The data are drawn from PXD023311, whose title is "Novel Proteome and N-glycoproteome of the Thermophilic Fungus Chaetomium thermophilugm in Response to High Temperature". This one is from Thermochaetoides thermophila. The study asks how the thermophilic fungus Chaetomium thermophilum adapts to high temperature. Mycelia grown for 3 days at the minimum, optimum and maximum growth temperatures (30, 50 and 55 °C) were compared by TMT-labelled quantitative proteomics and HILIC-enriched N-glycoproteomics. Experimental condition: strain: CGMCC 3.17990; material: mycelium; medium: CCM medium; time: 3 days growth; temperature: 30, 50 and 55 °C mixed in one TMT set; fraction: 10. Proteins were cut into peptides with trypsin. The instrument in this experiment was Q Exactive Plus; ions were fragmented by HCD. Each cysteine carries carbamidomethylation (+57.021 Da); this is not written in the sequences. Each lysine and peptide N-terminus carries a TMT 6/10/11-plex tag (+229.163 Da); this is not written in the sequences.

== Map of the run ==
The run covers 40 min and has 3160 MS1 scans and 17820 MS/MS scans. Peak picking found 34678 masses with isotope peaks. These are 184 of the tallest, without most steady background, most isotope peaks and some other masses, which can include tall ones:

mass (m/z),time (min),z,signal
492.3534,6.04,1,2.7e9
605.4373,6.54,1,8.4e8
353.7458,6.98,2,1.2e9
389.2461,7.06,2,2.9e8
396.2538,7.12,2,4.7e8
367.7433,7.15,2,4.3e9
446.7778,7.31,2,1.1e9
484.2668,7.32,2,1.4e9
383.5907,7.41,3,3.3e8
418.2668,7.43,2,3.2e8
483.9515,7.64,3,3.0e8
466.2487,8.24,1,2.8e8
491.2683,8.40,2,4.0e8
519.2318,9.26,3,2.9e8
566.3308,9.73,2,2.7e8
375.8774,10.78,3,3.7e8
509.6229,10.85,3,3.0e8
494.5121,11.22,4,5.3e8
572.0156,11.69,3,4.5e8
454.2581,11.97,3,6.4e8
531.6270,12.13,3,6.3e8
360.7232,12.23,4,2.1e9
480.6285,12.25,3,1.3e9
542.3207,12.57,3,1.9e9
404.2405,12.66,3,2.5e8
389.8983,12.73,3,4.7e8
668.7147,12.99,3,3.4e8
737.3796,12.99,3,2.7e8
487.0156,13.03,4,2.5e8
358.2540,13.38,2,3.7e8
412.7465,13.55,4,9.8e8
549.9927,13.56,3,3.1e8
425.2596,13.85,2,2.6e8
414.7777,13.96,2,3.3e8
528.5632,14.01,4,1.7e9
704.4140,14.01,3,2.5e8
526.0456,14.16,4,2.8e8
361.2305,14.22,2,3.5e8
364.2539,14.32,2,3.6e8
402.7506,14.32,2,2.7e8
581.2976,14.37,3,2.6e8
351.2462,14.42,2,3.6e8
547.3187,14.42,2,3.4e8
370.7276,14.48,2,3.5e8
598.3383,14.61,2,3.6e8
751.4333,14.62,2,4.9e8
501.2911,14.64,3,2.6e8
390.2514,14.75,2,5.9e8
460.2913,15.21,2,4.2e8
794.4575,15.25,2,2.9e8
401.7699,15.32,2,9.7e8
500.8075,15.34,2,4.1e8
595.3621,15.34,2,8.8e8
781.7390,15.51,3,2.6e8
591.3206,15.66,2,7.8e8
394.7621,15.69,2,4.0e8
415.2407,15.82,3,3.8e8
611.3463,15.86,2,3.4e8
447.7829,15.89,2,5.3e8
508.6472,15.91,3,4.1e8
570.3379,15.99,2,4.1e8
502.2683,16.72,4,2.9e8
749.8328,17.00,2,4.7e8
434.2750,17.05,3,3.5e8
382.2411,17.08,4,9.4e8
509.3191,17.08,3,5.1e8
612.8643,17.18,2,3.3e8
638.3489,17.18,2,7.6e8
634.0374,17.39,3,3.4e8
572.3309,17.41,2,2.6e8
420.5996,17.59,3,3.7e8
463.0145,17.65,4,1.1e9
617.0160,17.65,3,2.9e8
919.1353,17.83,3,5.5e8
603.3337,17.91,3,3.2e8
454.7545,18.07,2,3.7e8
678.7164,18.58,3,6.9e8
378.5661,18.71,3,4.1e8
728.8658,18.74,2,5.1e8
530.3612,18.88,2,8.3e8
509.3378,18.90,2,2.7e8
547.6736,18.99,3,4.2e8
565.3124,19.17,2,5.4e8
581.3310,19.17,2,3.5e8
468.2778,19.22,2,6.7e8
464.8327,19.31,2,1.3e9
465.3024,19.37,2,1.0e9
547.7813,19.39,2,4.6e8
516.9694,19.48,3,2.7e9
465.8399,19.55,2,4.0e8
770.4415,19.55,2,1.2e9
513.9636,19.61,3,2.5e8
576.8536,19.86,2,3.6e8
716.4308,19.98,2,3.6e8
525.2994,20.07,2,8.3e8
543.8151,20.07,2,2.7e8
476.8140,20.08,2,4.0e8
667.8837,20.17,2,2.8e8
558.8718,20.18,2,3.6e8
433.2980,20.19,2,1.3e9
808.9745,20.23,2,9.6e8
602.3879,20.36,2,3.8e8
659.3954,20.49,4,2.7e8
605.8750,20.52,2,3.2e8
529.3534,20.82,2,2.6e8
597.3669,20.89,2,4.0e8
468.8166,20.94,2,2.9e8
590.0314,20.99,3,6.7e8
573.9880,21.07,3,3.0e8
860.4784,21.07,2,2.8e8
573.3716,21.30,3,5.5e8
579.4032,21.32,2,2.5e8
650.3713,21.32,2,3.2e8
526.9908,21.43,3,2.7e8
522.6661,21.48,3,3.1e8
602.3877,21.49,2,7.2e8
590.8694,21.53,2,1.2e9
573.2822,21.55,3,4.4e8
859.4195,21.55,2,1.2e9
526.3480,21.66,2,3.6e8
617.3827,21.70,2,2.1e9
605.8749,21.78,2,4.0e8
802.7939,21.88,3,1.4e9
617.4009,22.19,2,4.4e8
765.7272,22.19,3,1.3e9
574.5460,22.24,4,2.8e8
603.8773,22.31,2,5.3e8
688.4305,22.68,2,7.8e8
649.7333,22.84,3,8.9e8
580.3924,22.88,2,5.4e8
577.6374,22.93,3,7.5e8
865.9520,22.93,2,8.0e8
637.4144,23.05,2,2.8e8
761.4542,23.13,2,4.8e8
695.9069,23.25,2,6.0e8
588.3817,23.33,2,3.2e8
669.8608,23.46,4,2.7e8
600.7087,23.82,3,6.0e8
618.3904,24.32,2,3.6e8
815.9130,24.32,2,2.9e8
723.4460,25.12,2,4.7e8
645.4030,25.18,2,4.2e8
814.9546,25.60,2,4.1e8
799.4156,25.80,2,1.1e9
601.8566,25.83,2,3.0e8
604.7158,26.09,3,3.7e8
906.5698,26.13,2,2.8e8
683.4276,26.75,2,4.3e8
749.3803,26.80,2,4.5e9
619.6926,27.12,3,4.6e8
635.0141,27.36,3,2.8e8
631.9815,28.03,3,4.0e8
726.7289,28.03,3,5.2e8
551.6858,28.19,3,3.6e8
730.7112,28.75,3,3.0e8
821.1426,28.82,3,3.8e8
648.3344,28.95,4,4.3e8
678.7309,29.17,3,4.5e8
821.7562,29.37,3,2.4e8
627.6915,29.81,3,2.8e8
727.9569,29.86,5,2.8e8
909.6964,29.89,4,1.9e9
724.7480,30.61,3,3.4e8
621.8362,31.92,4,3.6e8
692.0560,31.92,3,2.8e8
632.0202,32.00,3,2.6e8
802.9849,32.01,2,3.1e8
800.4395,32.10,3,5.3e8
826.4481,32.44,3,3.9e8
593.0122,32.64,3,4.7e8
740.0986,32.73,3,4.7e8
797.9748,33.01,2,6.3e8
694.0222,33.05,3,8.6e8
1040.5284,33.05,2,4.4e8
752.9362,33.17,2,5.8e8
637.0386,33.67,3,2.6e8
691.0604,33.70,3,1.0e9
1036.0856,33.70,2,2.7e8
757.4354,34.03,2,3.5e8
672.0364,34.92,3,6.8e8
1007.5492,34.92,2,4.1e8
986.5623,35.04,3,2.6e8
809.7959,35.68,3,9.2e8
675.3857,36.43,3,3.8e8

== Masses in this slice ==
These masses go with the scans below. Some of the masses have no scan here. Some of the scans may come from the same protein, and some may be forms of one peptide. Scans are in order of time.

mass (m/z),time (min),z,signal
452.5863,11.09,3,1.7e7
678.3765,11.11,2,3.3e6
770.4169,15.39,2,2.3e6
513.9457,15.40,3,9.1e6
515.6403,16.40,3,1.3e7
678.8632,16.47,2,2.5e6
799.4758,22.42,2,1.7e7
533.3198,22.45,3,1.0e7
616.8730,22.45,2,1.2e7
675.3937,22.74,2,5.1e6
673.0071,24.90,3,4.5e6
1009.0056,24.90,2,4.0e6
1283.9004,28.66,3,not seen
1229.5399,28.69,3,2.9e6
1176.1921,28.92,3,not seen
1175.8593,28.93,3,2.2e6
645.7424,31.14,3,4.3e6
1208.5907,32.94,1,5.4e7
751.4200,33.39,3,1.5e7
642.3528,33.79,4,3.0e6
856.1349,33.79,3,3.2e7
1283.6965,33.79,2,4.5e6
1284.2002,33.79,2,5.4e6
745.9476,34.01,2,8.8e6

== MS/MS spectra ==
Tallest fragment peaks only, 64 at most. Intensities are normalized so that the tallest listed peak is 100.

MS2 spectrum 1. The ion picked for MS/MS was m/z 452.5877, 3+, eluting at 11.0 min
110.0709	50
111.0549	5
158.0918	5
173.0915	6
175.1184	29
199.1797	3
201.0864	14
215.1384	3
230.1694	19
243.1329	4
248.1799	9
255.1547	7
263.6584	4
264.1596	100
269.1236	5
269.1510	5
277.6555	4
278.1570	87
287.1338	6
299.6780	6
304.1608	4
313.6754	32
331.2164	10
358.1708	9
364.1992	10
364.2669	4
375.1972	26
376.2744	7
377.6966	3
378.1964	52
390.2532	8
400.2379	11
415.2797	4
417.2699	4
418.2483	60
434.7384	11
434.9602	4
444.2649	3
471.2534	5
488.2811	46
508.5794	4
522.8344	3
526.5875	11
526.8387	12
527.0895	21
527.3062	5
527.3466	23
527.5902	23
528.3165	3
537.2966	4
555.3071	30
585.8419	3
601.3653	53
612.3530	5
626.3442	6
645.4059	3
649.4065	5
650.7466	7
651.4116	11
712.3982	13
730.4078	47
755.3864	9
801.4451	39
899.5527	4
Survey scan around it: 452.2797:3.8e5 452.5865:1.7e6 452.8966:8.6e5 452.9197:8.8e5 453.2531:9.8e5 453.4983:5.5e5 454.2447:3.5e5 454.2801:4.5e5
Fragment ions: 175.1184 [y1] | 304.1608 [y2] | 375.1972 [y3] | 488.2811 [y4] | 601.3653 [y5] | 730.4078 [y6] | 801.4451 [y7] | 331.2164 [b1] | 418.2483 [b2] | 555.3071 [b3] | 278.1570 [b3²⁺] | 626.3442 [b4] | 313.6754 [b4²⁺] | 755.3864 [b5] | 378.1964 [b5²⁺] | 434.7384 [b6²⁺] | 158.0918 [y1-NH3] | 287.1338 [y2-NH3] | 358.1708 [y3-NH3] | 471.2534 [y4-NH3] | 712.3982 [y6-H2O] | 400.2379 [b2-H2O] | 537.2966 [b3-H2O] | 269.1510 [b3-H2O²⁺] | 390.2532 [a2] | 173.0915 [AE-CO internal] | 201.0864 [AE internal] | 215.1384 [EL-CO internal] | 243.1329 [EL internal] | 110.0709 [imm H] | 230.1694 [cleaved tag]
Possible peptides:
- TSHAELLAER (0.99)
Source protein: Adenylate kinase isoenzyme 6 homolog (CTHT_0028060, G0S7G5, Chaetomium thermophilum)

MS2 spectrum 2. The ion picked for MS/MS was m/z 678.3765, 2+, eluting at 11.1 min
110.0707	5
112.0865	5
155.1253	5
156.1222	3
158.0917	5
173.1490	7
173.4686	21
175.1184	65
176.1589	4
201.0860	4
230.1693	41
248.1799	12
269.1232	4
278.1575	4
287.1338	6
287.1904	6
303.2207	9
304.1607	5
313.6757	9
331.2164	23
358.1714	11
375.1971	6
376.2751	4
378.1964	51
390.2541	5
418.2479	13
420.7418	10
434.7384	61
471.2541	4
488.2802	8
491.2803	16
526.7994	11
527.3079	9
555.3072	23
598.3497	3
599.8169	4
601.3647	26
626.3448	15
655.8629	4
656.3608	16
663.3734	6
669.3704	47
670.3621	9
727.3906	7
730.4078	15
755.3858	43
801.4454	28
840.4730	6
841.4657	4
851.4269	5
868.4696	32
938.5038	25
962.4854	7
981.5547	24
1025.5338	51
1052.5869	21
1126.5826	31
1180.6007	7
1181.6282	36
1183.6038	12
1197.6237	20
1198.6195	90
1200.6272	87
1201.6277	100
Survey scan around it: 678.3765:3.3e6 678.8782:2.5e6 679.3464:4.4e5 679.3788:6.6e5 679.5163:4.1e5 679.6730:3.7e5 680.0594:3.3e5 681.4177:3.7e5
The same neutral mass as scan 1, at another charge and at about the same time. The peaks in common include that scan's b6²⁺, y1, y2, y3, y4, y5, y6 and y7.
Fragment ions: 175.1184 [y1] | 304.1607 [y2] | 375.1971 [y3] | 488.2802 [y4] | 601.3647 [y5] | 730.4078 [y6] | 801.4454 [y7] | 938.5038 [y8] | 1025.5338 [y9] | 331.2164 [b1] | 418.2479 [b2] | 555.3072 [b3] | 626.3448 [b4] | 755.3858 [b5] | 378.1964 [b5²⁺] | 868.4696 [b6] | 434.7384 [b6²⁺] | 981.5547 [b7] | 491.2803 [b7²⁺] | 1052.5869 [b8] | 526.7994 [b8²⁺] | 1181.6282 [b9] | 158.0917 [y1-NH3] | 287.1338 [y2-NH3] | 358.1714 [y3-NH3] | 471.2541 [y4-NH3] | 303.2207 [a1] | 390.2541 [a2] | 527.3079 [a3] | 598.3497 [a4] | 727.3906 [a5] | 840.4730 [a6] | 669.3704 [p-H2O²⁺] | 201.0860 [AE internal] | 110.0707 [imm H] | 112.0865 [imm R-NH3] | 230.1693 [cleaved tag]
Possible peptides:
- TSHAELLAER (0.99)
Source protein: Adenylate kinase isoenzyme 6 homolog (CTHT_0028060, G0S7G5, Chaetomium thermophilum)

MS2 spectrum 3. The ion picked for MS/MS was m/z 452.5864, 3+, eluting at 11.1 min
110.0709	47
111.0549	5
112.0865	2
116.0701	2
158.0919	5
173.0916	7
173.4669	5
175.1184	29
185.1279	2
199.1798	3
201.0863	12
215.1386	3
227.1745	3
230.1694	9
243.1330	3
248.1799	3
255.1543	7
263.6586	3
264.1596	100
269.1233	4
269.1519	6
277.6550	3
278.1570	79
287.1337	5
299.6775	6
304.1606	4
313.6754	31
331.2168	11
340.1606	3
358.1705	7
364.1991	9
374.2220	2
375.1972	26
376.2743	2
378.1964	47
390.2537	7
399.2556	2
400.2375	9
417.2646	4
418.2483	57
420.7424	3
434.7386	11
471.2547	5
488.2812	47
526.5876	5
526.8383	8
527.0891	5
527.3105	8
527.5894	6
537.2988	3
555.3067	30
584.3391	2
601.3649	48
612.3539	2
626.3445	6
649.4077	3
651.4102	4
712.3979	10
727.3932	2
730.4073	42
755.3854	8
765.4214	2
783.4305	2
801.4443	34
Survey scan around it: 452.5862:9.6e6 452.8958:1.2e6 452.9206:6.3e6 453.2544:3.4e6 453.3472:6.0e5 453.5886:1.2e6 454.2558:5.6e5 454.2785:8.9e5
Same neutral mass as scan 2, at another charge and at about the same time. Shared peaks include scan 2's b6²⁺, y1, y2, y3, y4, y5, y6 and y7.
Fragment ions: 175.1184 [y1] | 304.1606 [y2] | 375.1972 [y3] | 488.2812 [y4] | 601.3649 [y5] | 730.4073 [y6] | 801.4443 [y7] | 331.2168 [b1] | 418.2483 [b2] | 555.3067 [b3] | 278.1570 [b3²⁺] | 626.3445 [b4] | 313.6754 [b4²⁺] | 755.3854 [b5] | 378.1964 [b5²⁺] | 434.7386 [b6²⁺] | 158.0919 [y1-NH3] | 287.1337 [y2-NH3] | 358.1705 [y3-NH3] | 471.2547 [y4-NH3] | 584.3391 [y5-NH3] | 712.3979 [y6-H2O] | 783.4305 [y7-H2O] | 400.2375 [b2-H2O] | 537.2988 [b3-H2O] | 269.1519 [b3-H2O²⁺] | 390.2537 [a2] | 527.3105 [a3] | 727.3932 [a5] | 173.0916 [AE-CO internal] | 185.1279 [LA internal] | 199.1798 [LL-CO internal] | 201.0863 [AE internal] | 215.1386 [EL-CO internal] | 227.1745 [LL internal] | 243.1330 [EL internal] | 110.0709 [imm H] | 112.0865 [imm R-NH3] | 230.1694 [cleaved tag]
Possible peptides:
- TSHAELLAER (0.99)
Source protein: Adenylate kinase isoenzyme 6 homolog (CTHT_0028060, G0S7G5, Chaetomium thermophilum)

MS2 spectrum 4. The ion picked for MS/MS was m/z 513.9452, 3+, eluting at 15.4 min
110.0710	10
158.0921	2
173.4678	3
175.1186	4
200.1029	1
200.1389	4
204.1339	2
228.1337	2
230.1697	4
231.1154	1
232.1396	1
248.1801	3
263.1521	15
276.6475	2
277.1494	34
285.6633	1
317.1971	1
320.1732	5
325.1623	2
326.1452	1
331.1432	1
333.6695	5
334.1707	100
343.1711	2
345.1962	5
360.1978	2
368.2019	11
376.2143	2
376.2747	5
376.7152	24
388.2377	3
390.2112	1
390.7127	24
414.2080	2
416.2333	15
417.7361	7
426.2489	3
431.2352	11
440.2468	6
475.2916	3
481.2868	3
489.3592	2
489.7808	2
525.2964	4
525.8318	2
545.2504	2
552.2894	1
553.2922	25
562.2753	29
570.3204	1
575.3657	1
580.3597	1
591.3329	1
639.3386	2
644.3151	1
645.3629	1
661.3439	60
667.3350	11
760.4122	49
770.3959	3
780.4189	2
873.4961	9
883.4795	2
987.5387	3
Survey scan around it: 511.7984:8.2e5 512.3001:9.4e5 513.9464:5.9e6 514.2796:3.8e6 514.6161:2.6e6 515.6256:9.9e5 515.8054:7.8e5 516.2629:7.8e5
Fragment ions: 175.1186 [y1] | 232.1396 [y2] | 360.1978 [y3] | 431.2352 [y4] | 562.2753 [y5] | 661.3439 [y6] | 760.4122 [y7] | 873.4961 [y8] | 987.5387 [y9] | 345.1962 [b1] | 416.2333 [b2] | 553.2922 [b3] | 277.1494 [b3²⁺] | 667.3350 [b4] | 334.1707 [b4²⁺] | 780.4189 [b5] | 390.7127 [b5²⁺] | 440.2468 [b6²⁺] | 489.7808 [b7²⁺] | 158.0921 [y1-NH3] | 343.1711 [y3-NH3] | 414.2080 [y4-NH3] | 545.2504 [y5-NH3] | 644.3151 [y6-NH3] | 325.1623 [b4-H2O²⁺] | 388.2377 [a2] | 525.2964 [a3] | 639.3386 [a4] | 200.1029 [AQ internal] | 200.1389 [NI-CO internal] | 228.1337 [NI internal] | 231.1154 [VM internal] | 331.1432 [MAQ internal] | 110.0710 [imm H] | 230.1697 [cleaved tag]
Possible peptides:
- DAHNIVVMAQGR (0.99)
Source protein: Mating factor A secretion protein STE6-like protein (CTHT_0025690, G0S617, Chaetomium thermophilum)

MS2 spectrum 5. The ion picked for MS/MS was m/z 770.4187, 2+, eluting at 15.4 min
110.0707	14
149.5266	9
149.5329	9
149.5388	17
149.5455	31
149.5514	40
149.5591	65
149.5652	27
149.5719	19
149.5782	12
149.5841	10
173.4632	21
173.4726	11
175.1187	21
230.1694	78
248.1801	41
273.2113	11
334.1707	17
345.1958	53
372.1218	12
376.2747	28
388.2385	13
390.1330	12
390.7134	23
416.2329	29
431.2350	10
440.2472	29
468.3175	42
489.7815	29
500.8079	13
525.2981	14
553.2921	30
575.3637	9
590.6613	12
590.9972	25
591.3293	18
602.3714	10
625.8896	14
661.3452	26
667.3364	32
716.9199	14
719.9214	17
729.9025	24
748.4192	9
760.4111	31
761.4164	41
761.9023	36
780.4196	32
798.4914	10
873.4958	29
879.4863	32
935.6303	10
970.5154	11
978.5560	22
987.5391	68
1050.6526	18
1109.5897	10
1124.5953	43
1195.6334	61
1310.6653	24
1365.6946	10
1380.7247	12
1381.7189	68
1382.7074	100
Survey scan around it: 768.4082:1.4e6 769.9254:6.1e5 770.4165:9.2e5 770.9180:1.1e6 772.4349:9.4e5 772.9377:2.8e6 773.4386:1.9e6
Same neutral mass as scan 4, at another charge and at about the same time. The peaks in common include scan 4's b6²⁺, b7²⁺, y1, y4, y6, y7, y8 and y9.
Fragment ions: 175.1187 [y1] | 431.2350 [y4] | 661.3452 [y6] | 760.4111 [y7] | 873.4958 [y8] | 987.5391 [y9] | 1124.5953 [y10] | 1195.6334 [y11] | 345.1958 [b1] | 416.2329 [b2] | 553.2921 [b3] | 667.3364 [b4] | 780.4196 [b5] | 879.4863 [b6] | 440.2472 [b6²⁺] | 978.5560 [b7] | 489.7815 [b7²⁺] | 1109.5897 [b8] | 970.5154 [y9-NH3] | 388.2385 [a2] | 525.2981 [a3] | 761.4164 [p-H2O²⁺] | 761.9023 [p-NH3²⁺] | 110.0707 [imm H] | 230.1694 [cleaved tag]
Possible peptides:
- DAHNIVVMAQGR (0.99)
Source protein: Mating factor A secretion protein STE6-like protein (CTHT_0025690, G0S617, Chaetomium thermophilum)

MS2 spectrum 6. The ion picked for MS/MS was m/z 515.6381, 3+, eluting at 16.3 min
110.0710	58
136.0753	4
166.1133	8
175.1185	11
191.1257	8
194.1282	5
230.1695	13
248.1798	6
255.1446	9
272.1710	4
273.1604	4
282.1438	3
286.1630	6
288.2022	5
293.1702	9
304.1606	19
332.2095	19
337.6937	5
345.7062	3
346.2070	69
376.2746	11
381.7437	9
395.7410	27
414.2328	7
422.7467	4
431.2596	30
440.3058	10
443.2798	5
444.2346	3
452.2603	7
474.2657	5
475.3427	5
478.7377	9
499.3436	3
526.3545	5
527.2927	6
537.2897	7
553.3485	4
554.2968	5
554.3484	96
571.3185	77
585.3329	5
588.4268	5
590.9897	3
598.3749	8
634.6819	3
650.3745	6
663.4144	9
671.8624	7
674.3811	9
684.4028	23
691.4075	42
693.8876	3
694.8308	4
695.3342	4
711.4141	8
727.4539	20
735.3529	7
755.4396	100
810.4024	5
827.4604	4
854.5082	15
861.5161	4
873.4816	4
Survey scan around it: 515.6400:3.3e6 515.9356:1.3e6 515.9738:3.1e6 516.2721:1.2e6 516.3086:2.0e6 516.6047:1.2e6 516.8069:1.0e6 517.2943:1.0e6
Fragment ions: 175.1185 [y1] | 272.1710 [y2] | 474.2657 [y4] | 571.3185 [y5] | 286.1630 [y5²⁺] | 684.4028 [y6] | 755.4396 [y7] | 854.5082 [y8] | 440.3058 [b2] | 554.3484 [b3] | 691.4075 [b4] | 346.2070 [b4²⁺] | 395.7410 [b5²⁺] | 861.5161 [b6] | 431.2596 [b6²⁺] | 255.1446 [y2-NH3] | 554.2968 [y5-NH3] | 674.3811 [b4-NH3] | 337.6937 [b4-NH3²⁺] | 422.7467 [b6-NH3²⁺] | 526.3545 [a3] | 663.4144 [a4] | 110.0710 [imm H] | 230.1695 [cleaved tag]
Possible peptides:
- PINHVALPTTPR (0.90)
Source protein: VOC domain-containing protein (CTHT_0042060, G0SAF2, Chaetomium thermophilum)

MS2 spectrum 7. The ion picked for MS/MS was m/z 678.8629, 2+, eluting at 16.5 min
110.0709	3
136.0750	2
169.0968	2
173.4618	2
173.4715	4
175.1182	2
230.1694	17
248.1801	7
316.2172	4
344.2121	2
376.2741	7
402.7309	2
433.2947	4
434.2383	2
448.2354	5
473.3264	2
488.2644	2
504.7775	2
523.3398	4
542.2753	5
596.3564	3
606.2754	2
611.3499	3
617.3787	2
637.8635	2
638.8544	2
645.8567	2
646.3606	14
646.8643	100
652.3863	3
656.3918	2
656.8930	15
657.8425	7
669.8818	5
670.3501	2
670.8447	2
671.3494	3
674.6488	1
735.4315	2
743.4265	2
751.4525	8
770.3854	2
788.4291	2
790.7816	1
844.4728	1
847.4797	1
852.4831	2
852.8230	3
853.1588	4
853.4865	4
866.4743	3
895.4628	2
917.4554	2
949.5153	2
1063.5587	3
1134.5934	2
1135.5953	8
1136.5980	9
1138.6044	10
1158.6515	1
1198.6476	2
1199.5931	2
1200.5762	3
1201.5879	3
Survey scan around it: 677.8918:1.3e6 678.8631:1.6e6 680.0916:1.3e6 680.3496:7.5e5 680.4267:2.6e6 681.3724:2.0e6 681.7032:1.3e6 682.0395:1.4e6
Fragment ions: 376.2741 [y1] | 523.3398 [y2] | 652.3863 [y3] | 751.4525 [y4] | 866.4743 [y5] | 344.2121 [b1] | 606.2754 [b3] | 949.5153 [y6-CH4SO] | 542.2753 [b3-CH4SO] | 770.3854 [b5-CH4SO] | 917.4554 [b6-CH4SO] | 316.2172 [a1] | 646.8643 [p-CH4SO²⁺] | 670.3501 [p-NH3²⁺] | 230.1694 [cleaved tag]
Possible peptides:
- NM[Oxidation]DVEFK (0.90)
Source protein: Uncharacterized protein (CTHT_0018580, G0S2V1, Chaetomium thermophilum)

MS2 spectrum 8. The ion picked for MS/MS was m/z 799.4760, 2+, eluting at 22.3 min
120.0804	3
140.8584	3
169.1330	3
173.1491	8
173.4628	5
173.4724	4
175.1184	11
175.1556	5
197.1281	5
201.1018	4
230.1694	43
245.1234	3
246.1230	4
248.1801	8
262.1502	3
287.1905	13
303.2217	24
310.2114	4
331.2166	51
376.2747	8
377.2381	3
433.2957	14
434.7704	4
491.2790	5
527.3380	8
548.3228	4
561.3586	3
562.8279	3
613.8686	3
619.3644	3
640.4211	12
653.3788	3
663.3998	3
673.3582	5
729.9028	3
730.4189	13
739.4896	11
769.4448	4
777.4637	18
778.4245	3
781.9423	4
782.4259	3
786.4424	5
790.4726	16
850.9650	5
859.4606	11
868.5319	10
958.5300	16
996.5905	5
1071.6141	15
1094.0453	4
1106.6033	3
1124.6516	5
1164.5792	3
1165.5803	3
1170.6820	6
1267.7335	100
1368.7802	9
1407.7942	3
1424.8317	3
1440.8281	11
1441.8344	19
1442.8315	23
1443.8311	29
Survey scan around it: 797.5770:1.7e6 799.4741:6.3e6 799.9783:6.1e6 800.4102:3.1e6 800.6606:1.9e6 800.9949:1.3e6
Fragment ions: 175.1184 [y1] | 262.1502 [y2] | 730.4189 [y6] | 859.4606 [y7] | 958.5300 [y8] | 1071.6141 [y9] | 1170.6820 [y10] | 1267.7335 [y11] | 331.2166 [b1] | 527.3380 [b3] | 640.4211 [b4] | 739.4896 [b5] | 868.5319 [b6] | 996.5905 [b7] | 1124.6516 [b8] | 245.1234 [y2-NH3] | 303.2217 [a1] | 790.4726 [p-H2O²⁺] | 169.1330 [PV-CO internal] | 197.1281 [PV internal] | 310.2114 [PVI internal] | 230.1694 [cleaved tag]
Possible peptides:
- TPVIVEQQLVSR (0.99)
Source protein: Uncharacterized protein (CTHT_0057610, G0SCL0, Chaetomium thermophilum)

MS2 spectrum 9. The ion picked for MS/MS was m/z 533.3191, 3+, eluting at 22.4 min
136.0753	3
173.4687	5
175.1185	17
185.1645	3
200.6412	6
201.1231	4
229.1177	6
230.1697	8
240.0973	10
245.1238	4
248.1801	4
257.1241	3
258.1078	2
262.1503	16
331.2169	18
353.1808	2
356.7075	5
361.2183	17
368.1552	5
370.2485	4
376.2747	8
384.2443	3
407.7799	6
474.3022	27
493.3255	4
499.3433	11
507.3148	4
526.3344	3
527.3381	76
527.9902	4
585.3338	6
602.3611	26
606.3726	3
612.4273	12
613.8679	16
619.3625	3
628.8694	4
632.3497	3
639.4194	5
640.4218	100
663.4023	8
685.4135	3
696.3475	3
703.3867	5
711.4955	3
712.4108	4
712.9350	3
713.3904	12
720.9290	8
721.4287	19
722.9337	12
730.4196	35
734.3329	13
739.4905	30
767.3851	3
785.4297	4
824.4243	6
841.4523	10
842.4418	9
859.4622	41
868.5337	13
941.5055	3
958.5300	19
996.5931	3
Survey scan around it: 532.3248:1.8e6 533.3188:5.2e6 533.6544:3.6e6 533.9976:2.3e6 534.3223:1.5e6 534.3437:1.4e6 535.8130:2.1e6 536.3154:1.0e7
The same neutral mass as scan 8, at another charge and at about the same time. The peaks in common include that scan's b5, b6, b7, y1, y2, y6, y7 and y8.
Fragment ions: 175.1185 [y1] | 262.1503 [y2] | 361.2183 [y3] | 474.3022 [y4] | 602.3611 [y5] | 730.4196 [y6] | 859.4622 [y7] | 958.5300 [y8] | 331.2169 [b1] | 527.3381 [b3] | 640.4218 [b4] | 739.4905 [b5] | 868.5337 [b6] | 996.5931 [b7] | 245.1238 [y2-NH3] | 585.3338 [y5-NH3] | 712.4108 [y6-H2O] | 713.3904 [y6-NH3] | 356.7075 [y6-H2O²⁺] | 841.4523 [y7-H2O] | 842.4418 [y7-NH3] | 941.5055 [y8-NH3] | 499.3433 [a3] | 612.4273 [a4] | 711.4955 [a5] | 201.1231 [VE-CO internal] | 229.1177 [VE internal] | 240.0973 [EQ-H2O internal] | 257.1241 [QQ internal] | 258.1078 [EQ internal] | 230.1697 [cleaved tag]
Possible peptides:
- TPVIVEQQLVSR (0.99)
Source protein: Uncharacterized protein (CTHT_0057610, G0SCL0, Chaetomium thermophilum)

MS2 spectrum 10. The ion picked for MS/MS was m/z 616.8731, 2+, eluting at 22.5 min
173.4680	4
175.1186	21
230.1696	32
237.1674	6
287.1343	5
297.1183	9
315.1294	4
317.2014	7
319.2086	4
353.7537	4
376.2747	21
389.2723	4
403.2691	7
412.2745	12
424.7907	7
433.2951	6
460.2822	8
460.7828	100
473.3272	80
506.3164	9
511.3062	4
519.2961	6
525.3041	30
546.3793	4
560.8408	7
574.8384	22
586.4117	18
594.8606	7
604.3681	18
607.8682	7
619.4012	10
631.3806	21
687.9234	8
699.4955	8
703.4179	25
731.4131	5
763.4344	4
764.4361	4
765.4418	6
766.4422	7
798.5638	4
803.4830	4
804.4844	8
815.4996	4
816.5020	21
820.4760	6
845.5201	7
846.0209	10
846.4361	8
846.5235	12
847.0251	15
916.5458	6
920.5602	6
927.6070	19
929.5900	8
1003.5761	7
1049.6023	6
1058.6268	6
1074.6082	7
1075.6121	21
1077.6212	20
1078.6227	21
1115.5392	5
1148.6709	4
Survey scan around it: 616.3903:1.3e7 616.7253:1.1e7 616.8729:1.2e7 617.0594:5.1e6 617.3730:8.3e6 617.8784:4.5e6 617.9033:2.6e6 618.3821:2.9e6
Fragment ions: 175.1186 [y1] | 815.4996 [y7] | 916.5458 [y8] | 317.2014 [b1] | 519.2961 [b3] | 703.4179 [b5] | 816.5020 [b6] | 929.5900 [b7] | 1058.6268 [b8] | 287.1343 [y2-NH3] | 607.8682 [p-H2O²⁺] | 230.1696 [cleaved tag]
Possible peptides:
- STTIALLER (0.90)
Source protein: Mating factor A secretion protein STE6-like protein (CTHT_0025690, G0S617, Chaetomium thermophilum)
Likely interfering peptide: ADTTIDEASLPMK, charge 3, m/z 617.34; its peaks: 376.2747 [y1] | 604.3681 [y3] | 731.4131 [b5] | 804.4844 [y5] | 846.4361 [b6]

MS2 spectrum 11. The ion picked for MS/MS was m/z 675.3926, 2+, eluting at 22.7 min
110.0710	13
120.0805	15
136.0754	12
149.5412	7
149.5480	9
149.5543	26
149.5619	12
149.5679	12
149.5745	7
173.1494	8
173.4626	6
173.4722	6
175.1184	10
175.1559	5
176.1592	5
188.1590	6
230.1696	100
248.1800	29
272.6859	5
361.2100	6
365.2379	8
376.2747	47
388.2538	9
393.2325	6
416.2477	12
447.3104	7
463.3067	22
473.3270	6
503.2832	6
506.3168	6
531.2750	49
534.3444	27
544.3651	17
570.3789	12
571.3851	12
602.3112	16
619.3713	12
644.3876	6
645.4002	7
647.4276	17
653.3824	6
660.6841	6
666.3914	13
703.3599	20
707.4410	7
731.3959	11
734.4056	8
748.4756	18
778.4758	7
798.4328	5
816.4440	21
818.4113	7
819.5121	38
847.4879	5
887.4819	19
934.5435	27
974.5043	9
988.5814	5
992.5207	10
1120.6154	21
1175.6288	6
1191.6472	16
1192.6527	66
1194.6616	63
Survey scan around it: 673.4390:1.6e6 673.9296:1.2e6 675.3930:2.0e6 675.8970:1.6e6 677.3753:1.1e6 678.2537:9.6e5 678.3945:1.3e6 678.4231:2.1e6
Fragment ions: 376.2747 [y1] | 463.3067 [y2] | 534.3444 [y3] | 647.4276 [y4] | 748.4756 [y5] | 819.5121 [y6] | 934.5435 [y7] | 416.2477 [b1] | 531.2750 [b2] | 602.3112 [b3] | 703.3599 [b4] | 816.4440 [b5] | 887.4819 [b6] | 974.5043 [b7] | 798.4328 [b5-H2O] | 388.2538 [a1] | 503.2832 [a2] | 666.3914 [p-H2O²⁺] | 230.1696 [cleaved tag]
Possible peptides:
- WDATLASK (0.99)
Source protein: glucan endo-1,3-beta-D-glucosidase (CTHT_0003990, G0RZS2, Chaetomium thermophilum)

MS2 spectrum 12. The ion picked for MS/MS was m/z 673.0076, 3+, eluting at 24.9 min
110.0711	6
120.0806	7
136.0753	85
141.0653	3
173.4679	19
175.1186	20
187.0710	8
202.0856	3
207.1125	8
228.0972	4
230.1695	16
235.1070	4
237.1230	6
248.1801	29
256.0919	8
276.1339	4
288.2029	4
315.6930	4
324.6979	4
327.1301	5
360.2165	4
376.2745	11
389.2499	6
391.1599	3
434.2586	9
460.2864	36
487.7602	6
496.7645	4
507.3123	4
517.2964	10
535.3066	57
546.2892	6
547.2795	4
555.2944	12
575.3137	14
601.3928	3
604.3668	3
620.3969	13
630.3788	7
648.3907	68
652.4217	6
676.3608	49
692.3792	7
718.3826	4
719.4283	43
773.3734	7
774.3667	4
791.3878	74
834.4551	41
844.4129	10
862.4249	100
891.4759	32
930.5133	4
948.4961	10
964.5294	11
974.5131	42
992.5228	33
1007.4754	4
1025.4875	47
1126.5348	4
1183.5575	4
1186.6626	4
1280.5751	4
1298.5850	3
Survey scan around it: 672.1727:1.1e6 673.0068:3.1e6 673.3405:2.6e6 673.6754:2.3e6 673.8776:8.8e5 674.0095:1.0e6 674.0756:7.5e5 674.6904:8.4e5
Fragment ions: 175.1186 [y1] | 288.2029 [y2] | 389.2499 [y3] | 460.2864 [y4] | 575.3137 [y5] | 676.3608 [y6] | 791.3878 [y7] | 862.4249 [y8] | 1025.4875 [y9] | 1126.5348 [y10] | 1183.5575 [y11] | 1298.5850 [y12] | 434.2586 [b2] | 535.3066 [b3] | 648.3907 [b4] | 719.4283 [b5] | 834.4551 [b6] | 891.4759 [b7] | 992.5228 [b8] | 773.3734 [y7-H2O] | 774.3667 [y7-NH3] | 844.4129 [y8-H2O] | 1007.4754 [y9-H2O] | 1280.5751 [y12-H2O] | 517.2964 [b3-H2O] | 630.3788 [b4-H2O] | 974.5131 [b8-H2O] | 507.3123 [a3] | 620.3969 [a4] | 964.5294 [a8] | 187.0710 [AD internal] | 207.1125 [YA-CO internal] | 235.1070 [YA internal] | 120.0806 [imm F] | 136.0753 [imm Y] | 230.1695 [cleaved tag]
Possible peptides:
- GFTIADGTYADTDATLR (0.99)
Source protein: Uncharacterized protein (CTHT_0018580, G0S2V1, Chaetomium thermophilum)

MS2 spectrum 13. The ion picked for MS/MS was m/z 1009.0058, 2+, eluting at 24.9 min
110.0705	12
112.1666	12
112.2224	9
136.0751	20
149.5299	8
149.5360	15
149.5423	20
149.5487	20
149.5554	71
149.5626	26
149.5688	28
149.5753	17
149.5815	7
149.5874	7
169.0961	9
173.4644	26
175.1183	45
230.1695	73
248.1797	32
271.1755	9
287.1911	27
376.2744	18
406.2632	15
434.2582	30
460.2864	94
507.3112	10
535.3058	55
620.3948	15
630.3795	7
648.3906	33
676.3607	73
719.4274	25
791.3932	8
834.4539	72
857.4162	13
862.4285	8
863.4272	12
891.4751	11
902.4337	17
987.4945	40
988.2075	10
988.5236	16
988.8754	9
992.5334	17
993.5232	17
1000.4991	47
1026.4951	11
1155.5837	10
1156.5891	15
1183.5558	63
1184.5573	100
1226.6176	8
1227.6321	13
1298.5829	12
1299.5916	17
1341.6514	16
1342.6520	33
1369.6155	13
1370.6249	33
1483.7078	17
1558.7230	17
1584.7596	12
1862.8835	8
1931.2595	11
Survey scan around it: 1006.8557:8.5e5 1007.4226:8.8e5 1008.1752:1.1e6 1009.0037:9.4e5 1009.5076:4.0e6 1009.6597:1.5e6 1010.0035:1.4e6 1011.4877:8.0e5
Same neutral mass as scan 12, in a different charge state and at about the same time. The peaks in common include that scan's b7, y1, y4, y6, y7, y8, y11 and y12.
Fragment ions: 175.1183 [y1] | 460.2864 [y4] | 676.3607 [y6] | 791.3932 [y7] | 862.4285 [y8] | 1183.5558 [y11] | 1298.5829 [y12] | 1369.6155 [y13] | 287.1911 [b1] | 434.2582 [b2] | 535.3058 [b3] | 648.3906 [b4] | 719.4274 [b5] | 834.4539 [b6] | 891.4751 [b7] | 1155.5837 [b9] | 1226.6176 [b10] | 1341.6514 [b11] | 271.1755 [y2-NH3] | 630.3795 [b4-H2O] | 406.2632 [a2] | 507.3112 [a3] | 620.3948 [a4] | 1000.4991 [p-NH3²⁺] | 136.0751 [imm Y] | 230.1695 [cleaved tag] | 1299.5916 [y12+i]
Possible peptides:
- GFTIADGTYADTDATLR (0.99)
Source protein: Uncharacterized protein (CTHT_0018580, G0S2V1, Chaetomium thermophilum)

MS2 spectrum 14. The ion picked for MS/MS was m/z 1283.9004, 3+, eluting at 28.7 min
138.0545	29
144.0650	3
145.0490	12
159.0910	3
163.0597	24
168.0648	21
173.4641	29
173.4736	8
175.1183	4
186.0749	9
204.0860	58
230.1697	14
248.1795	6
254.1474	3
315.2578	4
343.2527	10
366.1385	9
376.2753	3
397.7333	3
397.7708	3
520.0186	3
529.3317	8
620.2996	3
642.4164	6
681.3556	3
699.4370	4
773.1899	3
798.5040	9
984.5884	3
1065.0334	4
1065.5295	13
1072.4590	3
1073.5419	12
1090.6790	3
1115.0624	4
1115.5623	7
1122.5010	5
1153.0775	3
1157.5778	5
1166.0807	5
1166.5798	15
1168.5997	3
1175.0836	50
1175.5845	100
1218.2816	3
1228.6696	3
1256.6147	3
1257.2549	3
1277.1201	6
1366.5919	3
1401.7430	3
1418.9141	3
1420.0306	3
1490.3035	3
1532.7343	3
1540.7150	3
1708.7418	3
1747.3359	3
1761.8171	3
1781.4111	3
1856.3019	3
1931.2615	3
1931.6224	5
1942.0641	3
Fragment ions: 175.1183 [y1] | 620.2996 [y5] | 343.2527 [b1] | 529.3317 [b2] | 642.4164 [b3] | 699.4370 [b4] | 798.5040 [b5] | 984.5884 [b6] | 315.2578 [a1] | 138.0545 [HexNAc fragment oxonium] | 144.0650 [HexNAc fragment oxonium] | 168.0648 [HexNAc-2H2O oxonium] | 186.0749 [HexNAc-H2O oxonium] | 204.0860 [HexNAc oxonium] | 366.1385 [HexHexNAc oxonium] | 1073.5419 [Y0²⁺] | 1175.0836 [Y1²⁺] | 159.0910 [imm W] | 230.1697 [cleaved tag] | 1175.5845 [Y1²⁺+i]
Possible peptides:
- IWLGVWQDNN[Glycan:HexNAc2Hex8]ATTNER isolated at M+1 (0.90)
Source protein: glucan endo-1,3-beta-D-glucosidase (CTHT_0003990, G0RZS2, Chaetomium thermophilum)

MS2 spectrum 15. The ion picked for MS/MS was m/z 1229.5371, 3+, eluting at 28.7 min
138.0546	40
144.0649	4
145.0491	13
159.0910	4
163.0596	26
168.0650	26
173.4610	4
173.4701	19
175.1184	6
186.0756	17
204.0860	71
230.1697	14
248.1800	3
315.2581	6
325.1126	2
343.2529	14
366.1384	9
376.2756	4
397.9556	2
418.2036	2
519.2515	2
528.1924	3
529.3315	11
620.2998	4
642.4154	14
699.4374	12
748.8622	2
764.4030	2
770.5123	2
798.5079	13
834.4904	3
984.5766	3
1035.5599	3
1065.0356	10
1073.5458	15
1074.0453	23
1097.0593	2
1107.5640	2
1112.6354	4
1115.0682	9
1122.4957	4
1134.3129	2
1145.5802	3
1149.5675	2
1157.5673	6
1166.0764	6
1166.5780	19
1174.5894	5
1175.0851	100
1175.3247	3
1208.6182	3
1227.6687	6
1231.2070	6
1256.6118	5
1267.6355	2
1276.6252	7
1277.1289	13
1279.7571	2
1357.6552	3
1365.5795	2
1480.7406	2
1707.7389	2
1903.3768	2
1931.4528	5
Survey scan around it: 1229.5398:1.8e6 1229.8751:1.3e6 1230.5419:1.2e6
Fragment ions: 175.1184 [y1] | 418.2036 [y3] | 519.2515 [y4] | 620.2998 [y5] | 343.2529 [b1] | 529.3315 [b2] | 642.4154 [b3] | 699.4374 [b4] | 798.5079 [b5] | 984.5766 [b6] | 1112.6354 [b7] | 1227.6687 [b8] | 315.2581 [a1] | 770.5123 [a5] | 138.0546 [HexNAc fragment oxonium] | 144.0649 [HexNAc fragment oxonium] | 168.0650 [HexNAc-2H2O oxonium] | 186.0756 [HexNAc-H2O oxonium] | 204.0860 [HexNAc oxonium] | 366.1384 [HexHexNAc oxonium] | 528.1924 [Hex2HexNAc oxonium] | 1073.5458 [Y0²⁺] | 1175.0851 [Y1²⁺] | 1276.6252 [Y2²⁺] | 1357.6552 [Y3²⁺] | 159.0910 [imm W] | 230.1697 [cleaved tag] | 1074.0453 [Y0²⁺+i] | 1277.1289 [Y2²⁺+i]
Possible peptides:
- IWLGVWQDNN[Glycan:HexNAc2Hex7]ATTNER (0.90)
Source protein: glucan endo-1,3-beta-D-glucosidase (CTHT_0003990, G0RZS2, Chaetomium thermophilum)

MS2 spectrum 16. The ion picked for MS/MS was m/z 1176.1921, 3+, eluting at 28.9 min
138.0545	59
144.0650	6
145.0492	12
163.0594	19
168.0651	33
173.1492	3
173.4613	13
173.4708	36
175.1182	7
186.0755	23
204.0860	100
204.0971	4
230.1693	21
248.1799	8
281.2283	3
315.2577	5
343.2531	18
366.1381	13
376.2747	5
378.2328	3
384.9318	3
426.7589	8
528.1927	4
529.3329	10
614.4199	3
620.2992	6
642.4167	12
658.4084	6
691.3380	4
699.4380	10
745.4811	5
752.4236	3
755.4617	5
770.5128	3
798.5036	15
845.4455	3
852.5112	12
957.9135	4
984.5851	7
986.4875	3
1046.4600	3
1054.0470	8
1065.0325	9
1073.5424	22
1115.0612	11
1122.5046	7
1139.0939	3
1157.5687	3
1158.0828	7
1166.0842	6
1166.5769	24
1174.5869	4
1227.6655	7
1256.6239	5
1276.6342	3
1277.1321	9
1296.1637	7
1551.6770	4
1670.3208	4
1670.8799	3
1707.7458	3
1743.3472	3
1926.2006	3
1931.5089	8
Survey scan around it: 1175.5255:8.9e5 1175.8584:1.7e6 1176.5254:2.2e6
Fragment ions: 175.1182 [y1] | 620.2992 [y5] | 691.3380 [y6] | 343.2531 [b1] | 529.3329 [b2] | 642.4167 [b3] | 699.4380 [b4] | 798.5036 [b5] | 984.5851 [b6] | 1227.6655 [b8] | 315.2577 [a1] | 614.4199 [a3] | 770.5128 [a5] | 138.0545 [HexNAc fragment oxonium] | 144.0650 [HexNAc fragment oxonium] | 168.0651 [HexNAc-2H2O oxonium] | 186.0755 [HexNAc-H2O oxonium] | 204.0860 [HexNAc oxonium] | 366.1381 [HexHexNAc oxonium] | 528.1927 [Hex2HexNAc oxonium] | 1073.5424 [Y0²⁺] | 1276.6342 [Y2²⁺] | 230.1693 [cleaved tag] | 1277.1321 [Y2²⁺+i]
Possible peptides:
- IWLGVWQDNN[Glycan:HexNAc2Hex6]ATTNER isolated at M+2 (0.90)
Source protein: glucan endo-1,3-beta-D-glucosidase (CTHT_0003990, G0RZS2, Chaetomium thermophilum)

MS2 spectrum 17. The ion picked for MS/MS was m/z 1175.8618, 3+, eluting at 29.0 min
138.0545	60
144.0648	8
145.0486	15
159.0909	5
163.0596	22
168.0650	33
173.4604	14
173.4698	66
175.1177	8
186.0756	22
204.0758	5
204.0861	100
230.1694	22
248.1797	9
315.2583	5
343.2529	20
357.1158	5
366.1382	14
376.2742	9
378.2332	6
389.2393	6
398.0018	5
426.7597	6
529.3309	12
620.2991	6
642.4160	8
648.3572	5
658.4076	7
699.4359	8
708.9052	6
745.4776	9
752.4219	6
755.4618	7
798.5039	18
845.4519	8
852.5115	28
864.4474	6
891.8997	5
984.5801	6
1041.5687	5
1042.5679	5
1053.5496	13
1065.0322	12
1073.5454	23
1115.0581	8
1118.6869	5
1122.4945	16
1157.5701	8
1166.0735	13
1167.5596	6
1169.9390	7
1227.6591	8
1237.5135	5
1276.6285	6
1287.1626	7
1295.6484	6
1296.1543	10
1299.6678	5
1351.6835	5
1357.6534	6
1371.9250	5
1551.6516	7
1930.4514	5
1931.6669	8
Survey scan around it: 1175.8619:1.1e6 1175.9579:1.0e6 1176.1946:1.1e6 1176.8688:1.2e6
Fragment ions: 175.1177 [y1] | 620.2991 [y5] | 343.2529 [b1] | 529.3309 [b2] | 642.4160 [b3] | 699.4359 [b4] | 798.5039 [b5] | 984.5801 [b6] | 1227.6591 [b8] | 315.2583 [a1] | 138.0545 [HexNAc fragment oxonium] | 144.0648 [HexNAc fragment oxonium] | 168.0650 [HexNAc-2H2O oxonium] | 186.0756 [HexNAc-H2O oxonium] | 204.0861 [HexNAc oxonium] | 366.1382 [HexHexNAc oxonium] | 1073.5454 [Y0²⁺] | 1276.6285 [Y2²⁺] | 1357.6534 [Y3²⁺] | 159.0909 [imm W] | 230.1694 [cleaved tag]
Possible peptides:
- IWLGVWQDNN[Glycan:HexNAc2Hex6]ATTNER isolated at M+1 (0.90)
Source protein: glucan endo-1,3-beta-D-glucosidase (CTHT_0003990, G0RZS2, Chaetomium thermophilum)

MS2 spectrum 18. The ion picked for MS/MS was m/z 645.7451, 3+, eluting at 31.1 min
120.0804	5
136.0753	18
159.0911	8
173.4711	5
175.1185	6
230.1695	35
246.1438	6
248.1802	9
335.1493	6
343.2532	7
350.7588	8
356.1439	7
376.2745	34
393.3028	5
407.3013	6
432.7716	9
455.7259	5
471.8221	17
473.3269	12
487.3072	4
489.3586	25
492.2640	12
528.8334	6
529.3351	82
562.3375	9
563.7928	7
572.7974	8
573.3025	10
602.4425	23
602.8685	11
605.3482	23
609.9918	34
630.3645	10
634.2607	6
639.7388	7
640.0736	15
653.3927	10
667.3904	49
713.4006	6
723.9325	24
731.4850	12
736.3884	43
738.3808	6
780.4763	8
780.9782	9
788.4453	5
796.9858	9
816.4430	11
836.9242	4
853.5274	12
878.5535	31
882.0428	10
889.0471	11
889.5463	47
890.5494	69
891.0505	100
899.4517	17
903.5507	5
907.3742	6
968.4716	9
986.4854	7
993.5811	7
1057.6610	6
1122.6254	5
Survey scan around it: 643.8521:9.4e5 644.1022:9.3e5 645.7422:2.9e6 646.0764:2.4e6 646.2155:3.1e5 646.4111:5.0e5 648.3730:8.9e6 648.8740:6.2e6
Fragment ions: 376.2745 [y1] | 489.3586 [y2] | 602.4425 [y3] | 731.4850 [y4] | 878.5535 [y5] | 993.5811 [y6] | 1122.6254 [y7] | 796.9858 [y9²⁺] | 343.2532 [b1] | 350.7588 [b2²⁺] | 407.3013 [b3²⁺] | 471.8221 [b4²⁺] | 1057.6610 [b5] | 529.3351 [b5²⁺] | 602.8685 [b6²⁺] | 667.3904 [b7²⁺] | 723.9325 [b8²⁺] | 780.4763 [b9²⁺] | 639.7388 [p-H2O³⁺] | 120.0804 [imm F] | 230.1695 [cleaved tag] | 640.0736 [p-H2O³⁺+i] | 780.9782 [b9²⁺+i]
Possible peptides:
- LKIEDFELLK (0.90)
Source protein: non-specific serine/threonine protein kinase (CTHT_0035130, G0S6P6, Chaetomium thermophilum)

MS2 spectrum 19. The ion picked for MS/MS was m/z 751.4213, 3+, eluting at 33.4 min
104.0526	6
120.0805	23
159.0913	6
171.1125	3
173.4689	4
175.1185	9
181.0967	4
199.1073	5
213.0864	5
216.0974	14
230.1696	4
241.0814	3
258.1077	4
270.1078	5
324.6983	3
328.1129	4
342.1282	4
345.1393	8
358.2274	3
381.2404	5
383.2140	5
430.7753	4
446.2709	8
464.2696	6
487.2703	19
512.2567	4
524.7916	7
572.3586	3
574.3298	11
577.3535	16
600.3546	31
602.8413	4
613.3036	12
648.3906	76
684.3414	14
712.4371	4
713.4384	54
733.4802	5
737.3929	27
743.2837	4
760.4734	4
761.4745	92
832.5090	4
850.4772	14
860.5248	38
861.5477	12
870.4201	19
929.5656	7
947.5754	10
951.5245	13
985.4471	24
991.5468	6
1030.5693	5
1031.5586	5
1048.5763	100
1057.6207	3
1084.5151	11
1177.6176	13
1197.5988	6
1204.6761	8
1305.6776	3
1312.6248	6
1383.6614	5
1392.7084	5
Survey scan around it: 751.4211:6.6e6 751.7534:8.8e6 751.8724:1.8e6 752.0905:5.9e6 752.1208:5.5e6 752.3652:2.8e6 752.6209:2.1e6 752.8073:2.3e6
Fragment ions: 175.1185 [y1] | 446.2709 [y4] | 574.3298 [y5] | 737.3929 [y6] | 850.4772 [y7] | 951.5245 [y8] | 1048.5763 [y9] | 524.7916 [y9²⁺] | 1177.6176 [y10] | 1305.6776 [y11] | 1392.7084 [y12] | 464.2696 [b2] | 577.3535 [b3] | 648.3906 [b4] | 761.4745 [b5] | 947.5754 [b7] | 1204.6761 [b9] | 1030.5693 [y9-H2O] | 1031.5586 [y9-NH3] | 929.5656 [b7-H2O] | 1057.6207 [b8-H2O] | 733.4802 [a5] | 171.1125 [PT-CO internal] | 181.0967 [PT-H2O internal] | 199.1073 [PT internal] | 216.0974 [SQ internal] | 258.1077 [QE internal] | 345.1393 [SQE internal] | 120.0805 [imm F] | 230.1696 [cleaved tag]
Possible peptides:
- SFLALVSQEPTLYQGTIR (0.99)
Source protein: Mating factor A secretion protein STE6-like protein (CTHT_0025690, G0S617, Chaetomium thermophilum)

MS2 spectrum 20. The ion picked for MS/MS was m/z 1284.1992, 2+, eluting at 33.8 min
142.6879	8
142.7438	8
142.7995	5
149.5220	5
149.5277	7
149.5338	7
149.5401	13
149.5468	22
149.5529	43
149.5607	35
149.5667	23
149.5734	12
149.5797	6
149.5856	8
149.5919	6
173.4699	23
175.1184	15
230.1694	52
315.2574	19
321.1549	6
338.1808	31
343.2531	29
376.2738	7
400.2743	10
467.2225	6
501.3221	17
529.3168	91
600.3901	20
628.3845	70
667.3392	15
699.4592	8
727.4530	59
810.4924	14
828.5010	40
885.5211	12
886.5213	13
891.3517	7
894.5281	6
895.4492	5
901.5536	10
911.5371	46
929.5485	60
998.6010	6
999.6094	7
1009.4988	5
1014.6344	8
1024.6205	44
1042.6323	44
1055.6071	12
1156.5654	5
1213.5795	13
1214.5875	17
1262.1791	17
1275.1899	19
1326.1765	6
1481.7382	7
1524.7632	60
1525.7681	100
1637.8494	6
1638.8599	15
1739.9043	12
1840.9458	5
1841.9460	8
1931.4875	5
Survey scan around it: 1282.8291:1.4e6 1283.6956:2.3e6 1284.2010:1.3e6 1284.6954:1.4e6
Fragment ions: 175.1184 [y1] | 338.1808 [y2] | 467.2225 [y3] | 667.3392 [y5] | 895.4492 [y7] | 1009.4988 [y8] | 1156.5654 [y9] | 1213.5795 [y10] | 1524.7632 [y13] | 1637.8494 [y14] | 343.2531 [b1] | 400.2743 [b2] | 529.3168 [b3] | 628.3845 [b4] | 727.4530 [b5] | 828.5010 [b6] | 929.5485 [b7] | 1042.6323 [b8] | 321.1549 [y2-NH3] | 810.4924 [b6-H2O] | 911.5371 [b7-H2O] | 1024.6205 [b8-H2O] | 315.2574 [a1] | 501.3221 [a3] | 600.3901 [a4] | 699.4592 [a5] | 901.5536 [a7] | 1014.6344 [a8] | 1275.1899 [p-NH3²⁺] | 230.1694 [cleaved tag] | 1214.5875 [y10+i] | 1525.7681 [y13+i] | 1638.8599 [y14+i]
Possible peptides:
- LGEVVTTIPTIGFNVETVEYR isolated at M+1 (0.99)
Source protein: ADP-ribosylation factor (CTHT_0058060, G0SCQ5, Chaetomium thermophilum)

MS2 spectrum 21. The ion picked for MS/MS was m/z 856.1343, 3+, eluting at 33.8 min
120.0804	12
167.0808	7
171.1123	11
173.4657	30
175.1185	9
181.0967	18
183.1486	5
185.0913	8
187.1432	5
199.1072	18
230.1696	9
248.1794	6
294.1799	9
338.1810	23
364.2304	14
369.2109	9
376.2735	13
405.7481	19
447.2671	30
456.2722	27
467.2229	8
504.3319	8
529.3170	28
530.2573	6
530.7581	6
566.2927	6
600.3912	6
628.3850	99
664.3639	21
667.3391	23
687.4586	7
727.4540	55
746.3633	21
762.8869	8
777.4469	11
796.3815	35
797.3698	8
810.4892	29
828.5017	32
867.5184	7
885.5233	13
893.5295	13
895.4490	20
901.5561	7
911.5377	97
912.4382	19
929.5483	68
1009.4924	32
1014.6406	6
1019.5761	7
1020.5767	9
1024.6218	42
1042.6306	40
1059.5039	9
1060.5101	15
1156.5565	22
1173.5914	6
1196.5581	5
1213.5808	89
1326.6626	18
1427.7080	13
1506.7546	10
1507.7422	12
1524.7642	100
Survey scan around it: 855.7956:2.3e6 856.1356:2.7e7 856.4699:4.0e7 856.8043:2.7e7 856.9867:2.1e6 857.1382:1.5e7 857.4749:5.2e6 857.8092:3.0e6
Fragment ions: 175.1185 [y1] | 338.1810 [y2] | 467.2229 [y3] | 566.2927 [y4] | 667.3391 [y5] | 796.3815 [y6] | 895.4490 [y7] | 1009.4924 [y8] | 1156.5565 [y9] | 1213.5808 [y10] | 1326.6626 [y11] | 1427.7080 [y12] | 1524.7642 [y13] | 762.8869 [y13²⁺] | 529.3170 [b3] | 628.3850 [b4] | 727.4540 [b5] | 828.5017 [b6] | 929.5483 [b7] | 1042.6306 [b8] | 1196.5581 [y10-NH3] | 1506.7546 [y13-H2O] | 1507.7422 [y13-NH3] | 810.4892 [b6-H2O] | 911.5377 [b7-H2O] | 1024.6218 [b8-H2O] | 600.3912 [a4] | 901.5561 [a7] | 1014.6406 [a8] | 171.1123 [IG internal] | 181.0967 [PT-H2O internal] | 199.1072 [PT internal] | 369.2109 [PTIG internal] | 120.0804 [imm F] | 230.1696 [cleaved tag]
Possible peptides:
- LGEVVTTIPTIGFNVETVEYR (0.99)
Source protein: ADP-ribosylation factor (CTHT_0058060, G0SCQ5, Chaetomium thermophilum)

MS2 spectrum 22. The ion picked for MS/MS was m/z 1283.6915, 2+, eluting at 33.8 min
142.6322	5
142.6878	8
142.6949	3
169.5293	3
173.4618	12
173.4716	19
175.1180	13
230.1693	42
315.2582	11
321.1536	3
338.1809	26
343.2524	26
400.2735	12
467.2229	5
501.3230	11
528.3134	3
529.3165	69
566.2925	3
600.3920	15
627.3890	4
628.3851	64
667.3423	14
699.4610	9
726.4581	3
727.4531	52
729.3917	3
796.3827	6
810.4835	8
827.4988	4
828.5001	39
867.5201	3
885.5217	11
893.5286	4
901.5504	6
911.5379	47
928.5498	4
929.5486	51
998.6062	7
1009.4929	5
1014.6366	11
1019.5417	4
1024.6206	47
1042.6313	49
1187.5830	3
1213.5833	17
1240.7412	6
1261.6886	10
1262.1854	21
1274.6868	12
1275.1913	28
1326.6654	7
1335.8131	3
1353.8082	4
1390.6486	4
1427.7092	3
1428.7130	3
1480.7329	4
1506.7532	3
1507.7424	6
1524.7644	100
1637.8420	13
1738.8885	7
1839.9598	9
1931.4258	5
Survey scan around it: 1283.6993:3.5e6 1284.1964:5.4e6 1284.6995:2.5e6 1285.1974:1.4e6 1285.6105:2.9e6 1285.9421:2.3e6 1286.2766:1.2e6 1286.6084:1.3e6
The same neutral mass as scan 21, at another charge and at about the same time. The peaks in common include scan 21's y4, y5, y6, y8, y10, y11, y12 and y13.
Fragment ions: 175.1180 [y1] | 338.1809 [y2] | 467.2229 [y3] | 566.2925 [y4] | 667.3423 [y5] | 796.3827 [y6] | 1009.4929 [y8] | 1213.5833 [y10] | 1326.6654 [y11] | 1427.7092 [y12] | 1524.7644 [y13] | 1637.8420 [y14] | 1738.8885 [y15] | 1839.9598 [y16] | 1019.5417 [y18²⁺] | 343.2524 [b1] | 400.2735 [b2] | 529.3165 [b3] | 628.3851 [b4] | 727.4531 [b5] | 828.5001 [b6] | 929.5486 [b7] | 1042.6313 [b8] | 1240.7412 [b10] | 1353.8082 [b11] | 321.1536 [y2-NH3] | 1506.7532 [y13-H2O] | 1507.7424 [y13-NH3] | 810.4835 [b6-H2O] | 911.5379 [b7-H2O] | 1024.6206 [b8-H2O] | 1335.8131 [b11-H2O] | 315.2582 [a1] | 501.3230 [a3] | 600.3920 [a4] | 699.4610 [a5] | 901.5504 [a7] | 1014.6366 [a8] | 1274.6868 [p-H2O²⁺] | 1275.1913 [p-NH3²⁺] | 230.1693 [cleaved tag] | 1428.7130 [y12+i]
Possible peptides:
- LGEVVTTIPTIGFNVETVEYR (0.90)
Source protein: ADP-ribosylation factor (CTHT_0058060, G0SCQ5, Chaetomium thermophilum)

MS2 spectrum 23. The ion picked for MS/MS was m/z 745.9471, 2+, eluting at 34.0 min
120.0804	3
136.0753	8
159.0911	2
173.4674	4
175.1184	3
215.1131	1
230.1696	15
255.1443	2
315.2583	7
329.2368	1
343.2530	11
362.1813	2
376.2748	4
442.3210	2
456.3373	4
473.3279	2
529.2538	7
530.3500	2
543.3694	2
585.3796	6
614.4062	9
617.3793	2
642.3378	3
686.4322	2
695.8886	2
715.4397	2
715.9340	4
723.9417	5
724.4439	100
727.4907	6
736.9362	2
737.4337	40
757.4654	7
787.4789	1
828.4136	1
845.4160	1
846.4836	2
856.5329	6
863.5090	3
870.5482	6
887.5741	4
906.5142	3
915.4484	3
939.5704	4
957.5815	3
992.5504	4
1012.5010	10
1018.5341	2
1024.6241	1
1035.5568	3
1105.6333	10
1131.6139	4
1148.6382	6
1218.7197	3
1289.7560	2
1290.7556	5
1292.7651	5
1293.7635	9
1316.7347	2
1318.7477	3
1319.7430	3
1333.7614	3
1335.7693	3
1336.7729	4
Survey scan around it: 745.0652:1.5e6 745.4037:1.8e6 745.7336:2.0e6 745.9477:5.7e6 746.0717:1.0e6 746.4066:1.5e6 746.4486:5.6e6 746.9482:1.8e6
Fragment ions: 175.1184 [y1] | 686.4322 [y5] | 1035.5568 [y8] | 1148.6382 [y9] | 343.2530 [b1] | 456.3373 [b2] | 1018.5341 [y8-NH3] | 1131.6139 [y9-NH3] | 315.2583 [a1] | 736.9362 [p-H2O²⁺] | 737.4337 [p-NH3²⁺] | 120.0804 [imm F] | 230.1696 [cleaved tag]
Possible peptides:
- LIFDSELRIR (0.40)
- something else (0.60)
Source protein: SCD domain-containing protein (CTHT_0052920, G0SDT4, Chaetomium thermophilum), if the peptide is right

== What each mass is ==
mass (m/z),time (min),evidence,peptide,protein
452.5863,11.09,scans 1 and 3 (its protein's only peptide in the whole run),TSHAELLAER,Adenylate kinase isoenzyme 6 homolog (G0S7G5) (rests on one peptide)
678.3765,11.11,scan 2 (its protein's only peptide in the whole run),TSHAELLAER,Adenylate kinase isoenzyme 6 homolog (G0S7G5) (rests on one peptide)
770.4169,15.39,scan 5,DAHNIVVMAQGR,Mating factor A secretion protein STE6-like protein (G0S617)
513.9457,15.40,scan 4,DAHNIVVMAQGR,Mating factor A secretion protein STE6-like protein (G0S617)
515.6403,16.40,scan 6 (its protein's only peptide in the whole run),PINHVALPTTPR,VOC domain-containing protein (G0SAF2) (rests on one peptide)
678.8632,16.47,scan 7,NM[Oxidation]DVEFK,Uncharacterized protein (G0S2V1)
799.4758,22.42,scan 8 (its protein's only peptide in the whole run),TPVIVEQQLVSR,Uncharacterized protein (G0SCL0) (rests on one peptide)
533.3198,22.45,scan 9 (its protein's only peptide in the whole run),TPVIVEQQLVSR,Uncharacterized protein (G0SCL0) (rests on one peptide)
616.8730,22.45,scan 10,STTIALLER,Mating factor A secretion protein STE6-like protein (G0S617)
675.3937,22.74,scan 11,WDATLASK,"glucan endo-1,3-beta-D-glucosidase (G0RZS2)"
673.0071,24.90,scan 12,GFTIADGTYADTDATLR,Uncharacterized protein (G0S2V1)
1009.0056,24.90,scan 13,GFTIADGTYADTDATLR,Uncharacterized protein (G0S2V1)
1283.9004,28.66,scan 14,IWLGVWQDNN[Glycan:HexNAc2Hex8]ATTNER isolated at M+1,"glucan endo-1,3-beta-D-glucosidase (G0RZS2)"
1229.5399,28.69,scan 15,IWLGVWQDNN[Glycan:HexNAc2Hex7]ATTNER,"glucan endo-1,3-beta-D-glucosidase (G0RZS2)"
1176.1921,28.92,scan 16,IWLGVWQDNN[Glycan:HexNAc2Hex6]ATTNER isolated at M+2,"glucan endo-1,3-beta-D-glucosidase (G0RZS2)"
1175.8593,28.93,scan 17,IWLGVWQDNN[Glycan:HexNAc2Hex6]ATTNER isolated at M+1,"glucan endo-1,3-beta-D-glucosidase (G0RZS2)"
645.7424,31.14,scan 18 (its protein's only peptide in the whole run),LKIEDFELLK,non-specific serine/threonine protein kinase (G0S6P6) (rests on one peptide)
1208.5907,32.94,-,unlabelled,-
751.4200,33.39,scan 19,SFLALVSQEPTLYQGTIR,Mating factor A secretion protein STE6-like protein (G0S617)
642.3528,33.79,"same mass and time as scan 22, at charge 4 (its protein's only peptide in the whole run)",LGEVVTTIPTIGFNVETVEYR,ADP-ribosylation factor (G0SCQ5) (rests on one peptide)
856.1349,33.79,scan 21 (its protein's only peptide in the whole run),LGEVVTTIPTIGFNVETVEYR,ADP-ribosylation factor (G0SCQ5) (rests on one peptide)
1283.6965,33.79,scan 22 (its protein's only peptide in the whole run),LGEVVTTIPTIGFNVETVEYR,ADP-ribosylation factor (G0SCQ5) (rests on one peptide)
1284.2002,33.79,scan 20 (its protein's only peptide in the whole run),LGEVVTTIPTIGFNVETVEYR isolated at M+1,ADP-ribosylation factor (G0SCQ5) (rests on one peptide)
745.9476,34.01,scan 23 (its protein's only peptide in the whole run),LIFDSELRIR (only a guess),"SCD domain-containing protein (G0SDT4), if the peptide is right (rests on one peptide)"

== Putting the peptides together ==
- Scans 4, 5, 10 and 19: 3 peptides of Mating factor A secretion protein STE6-like protein (CTHT_0025690, G0S617, Chaetomium thermophilum). These scans cover residues 649-660, 1150-1158 and 1184-1201 of its 1351 residues.
- Scans 7, 12 and 13: 2 peptides of Uncharacterized protein (CTHT_0018580, G0S2V1, Chaetomium thermophilum). These scans cover residues 200-216 and 340-346 of its 360 residues.
- Scans 11, 14, 15, 16 and 17: 2 peptides of glucan endo-1,3-beta-D-glucosidase (CTHT_0003990, G0RZS2, Chaetomium thermophilum). These scans cover residues 484-499 and 565-572 of its 716 residues.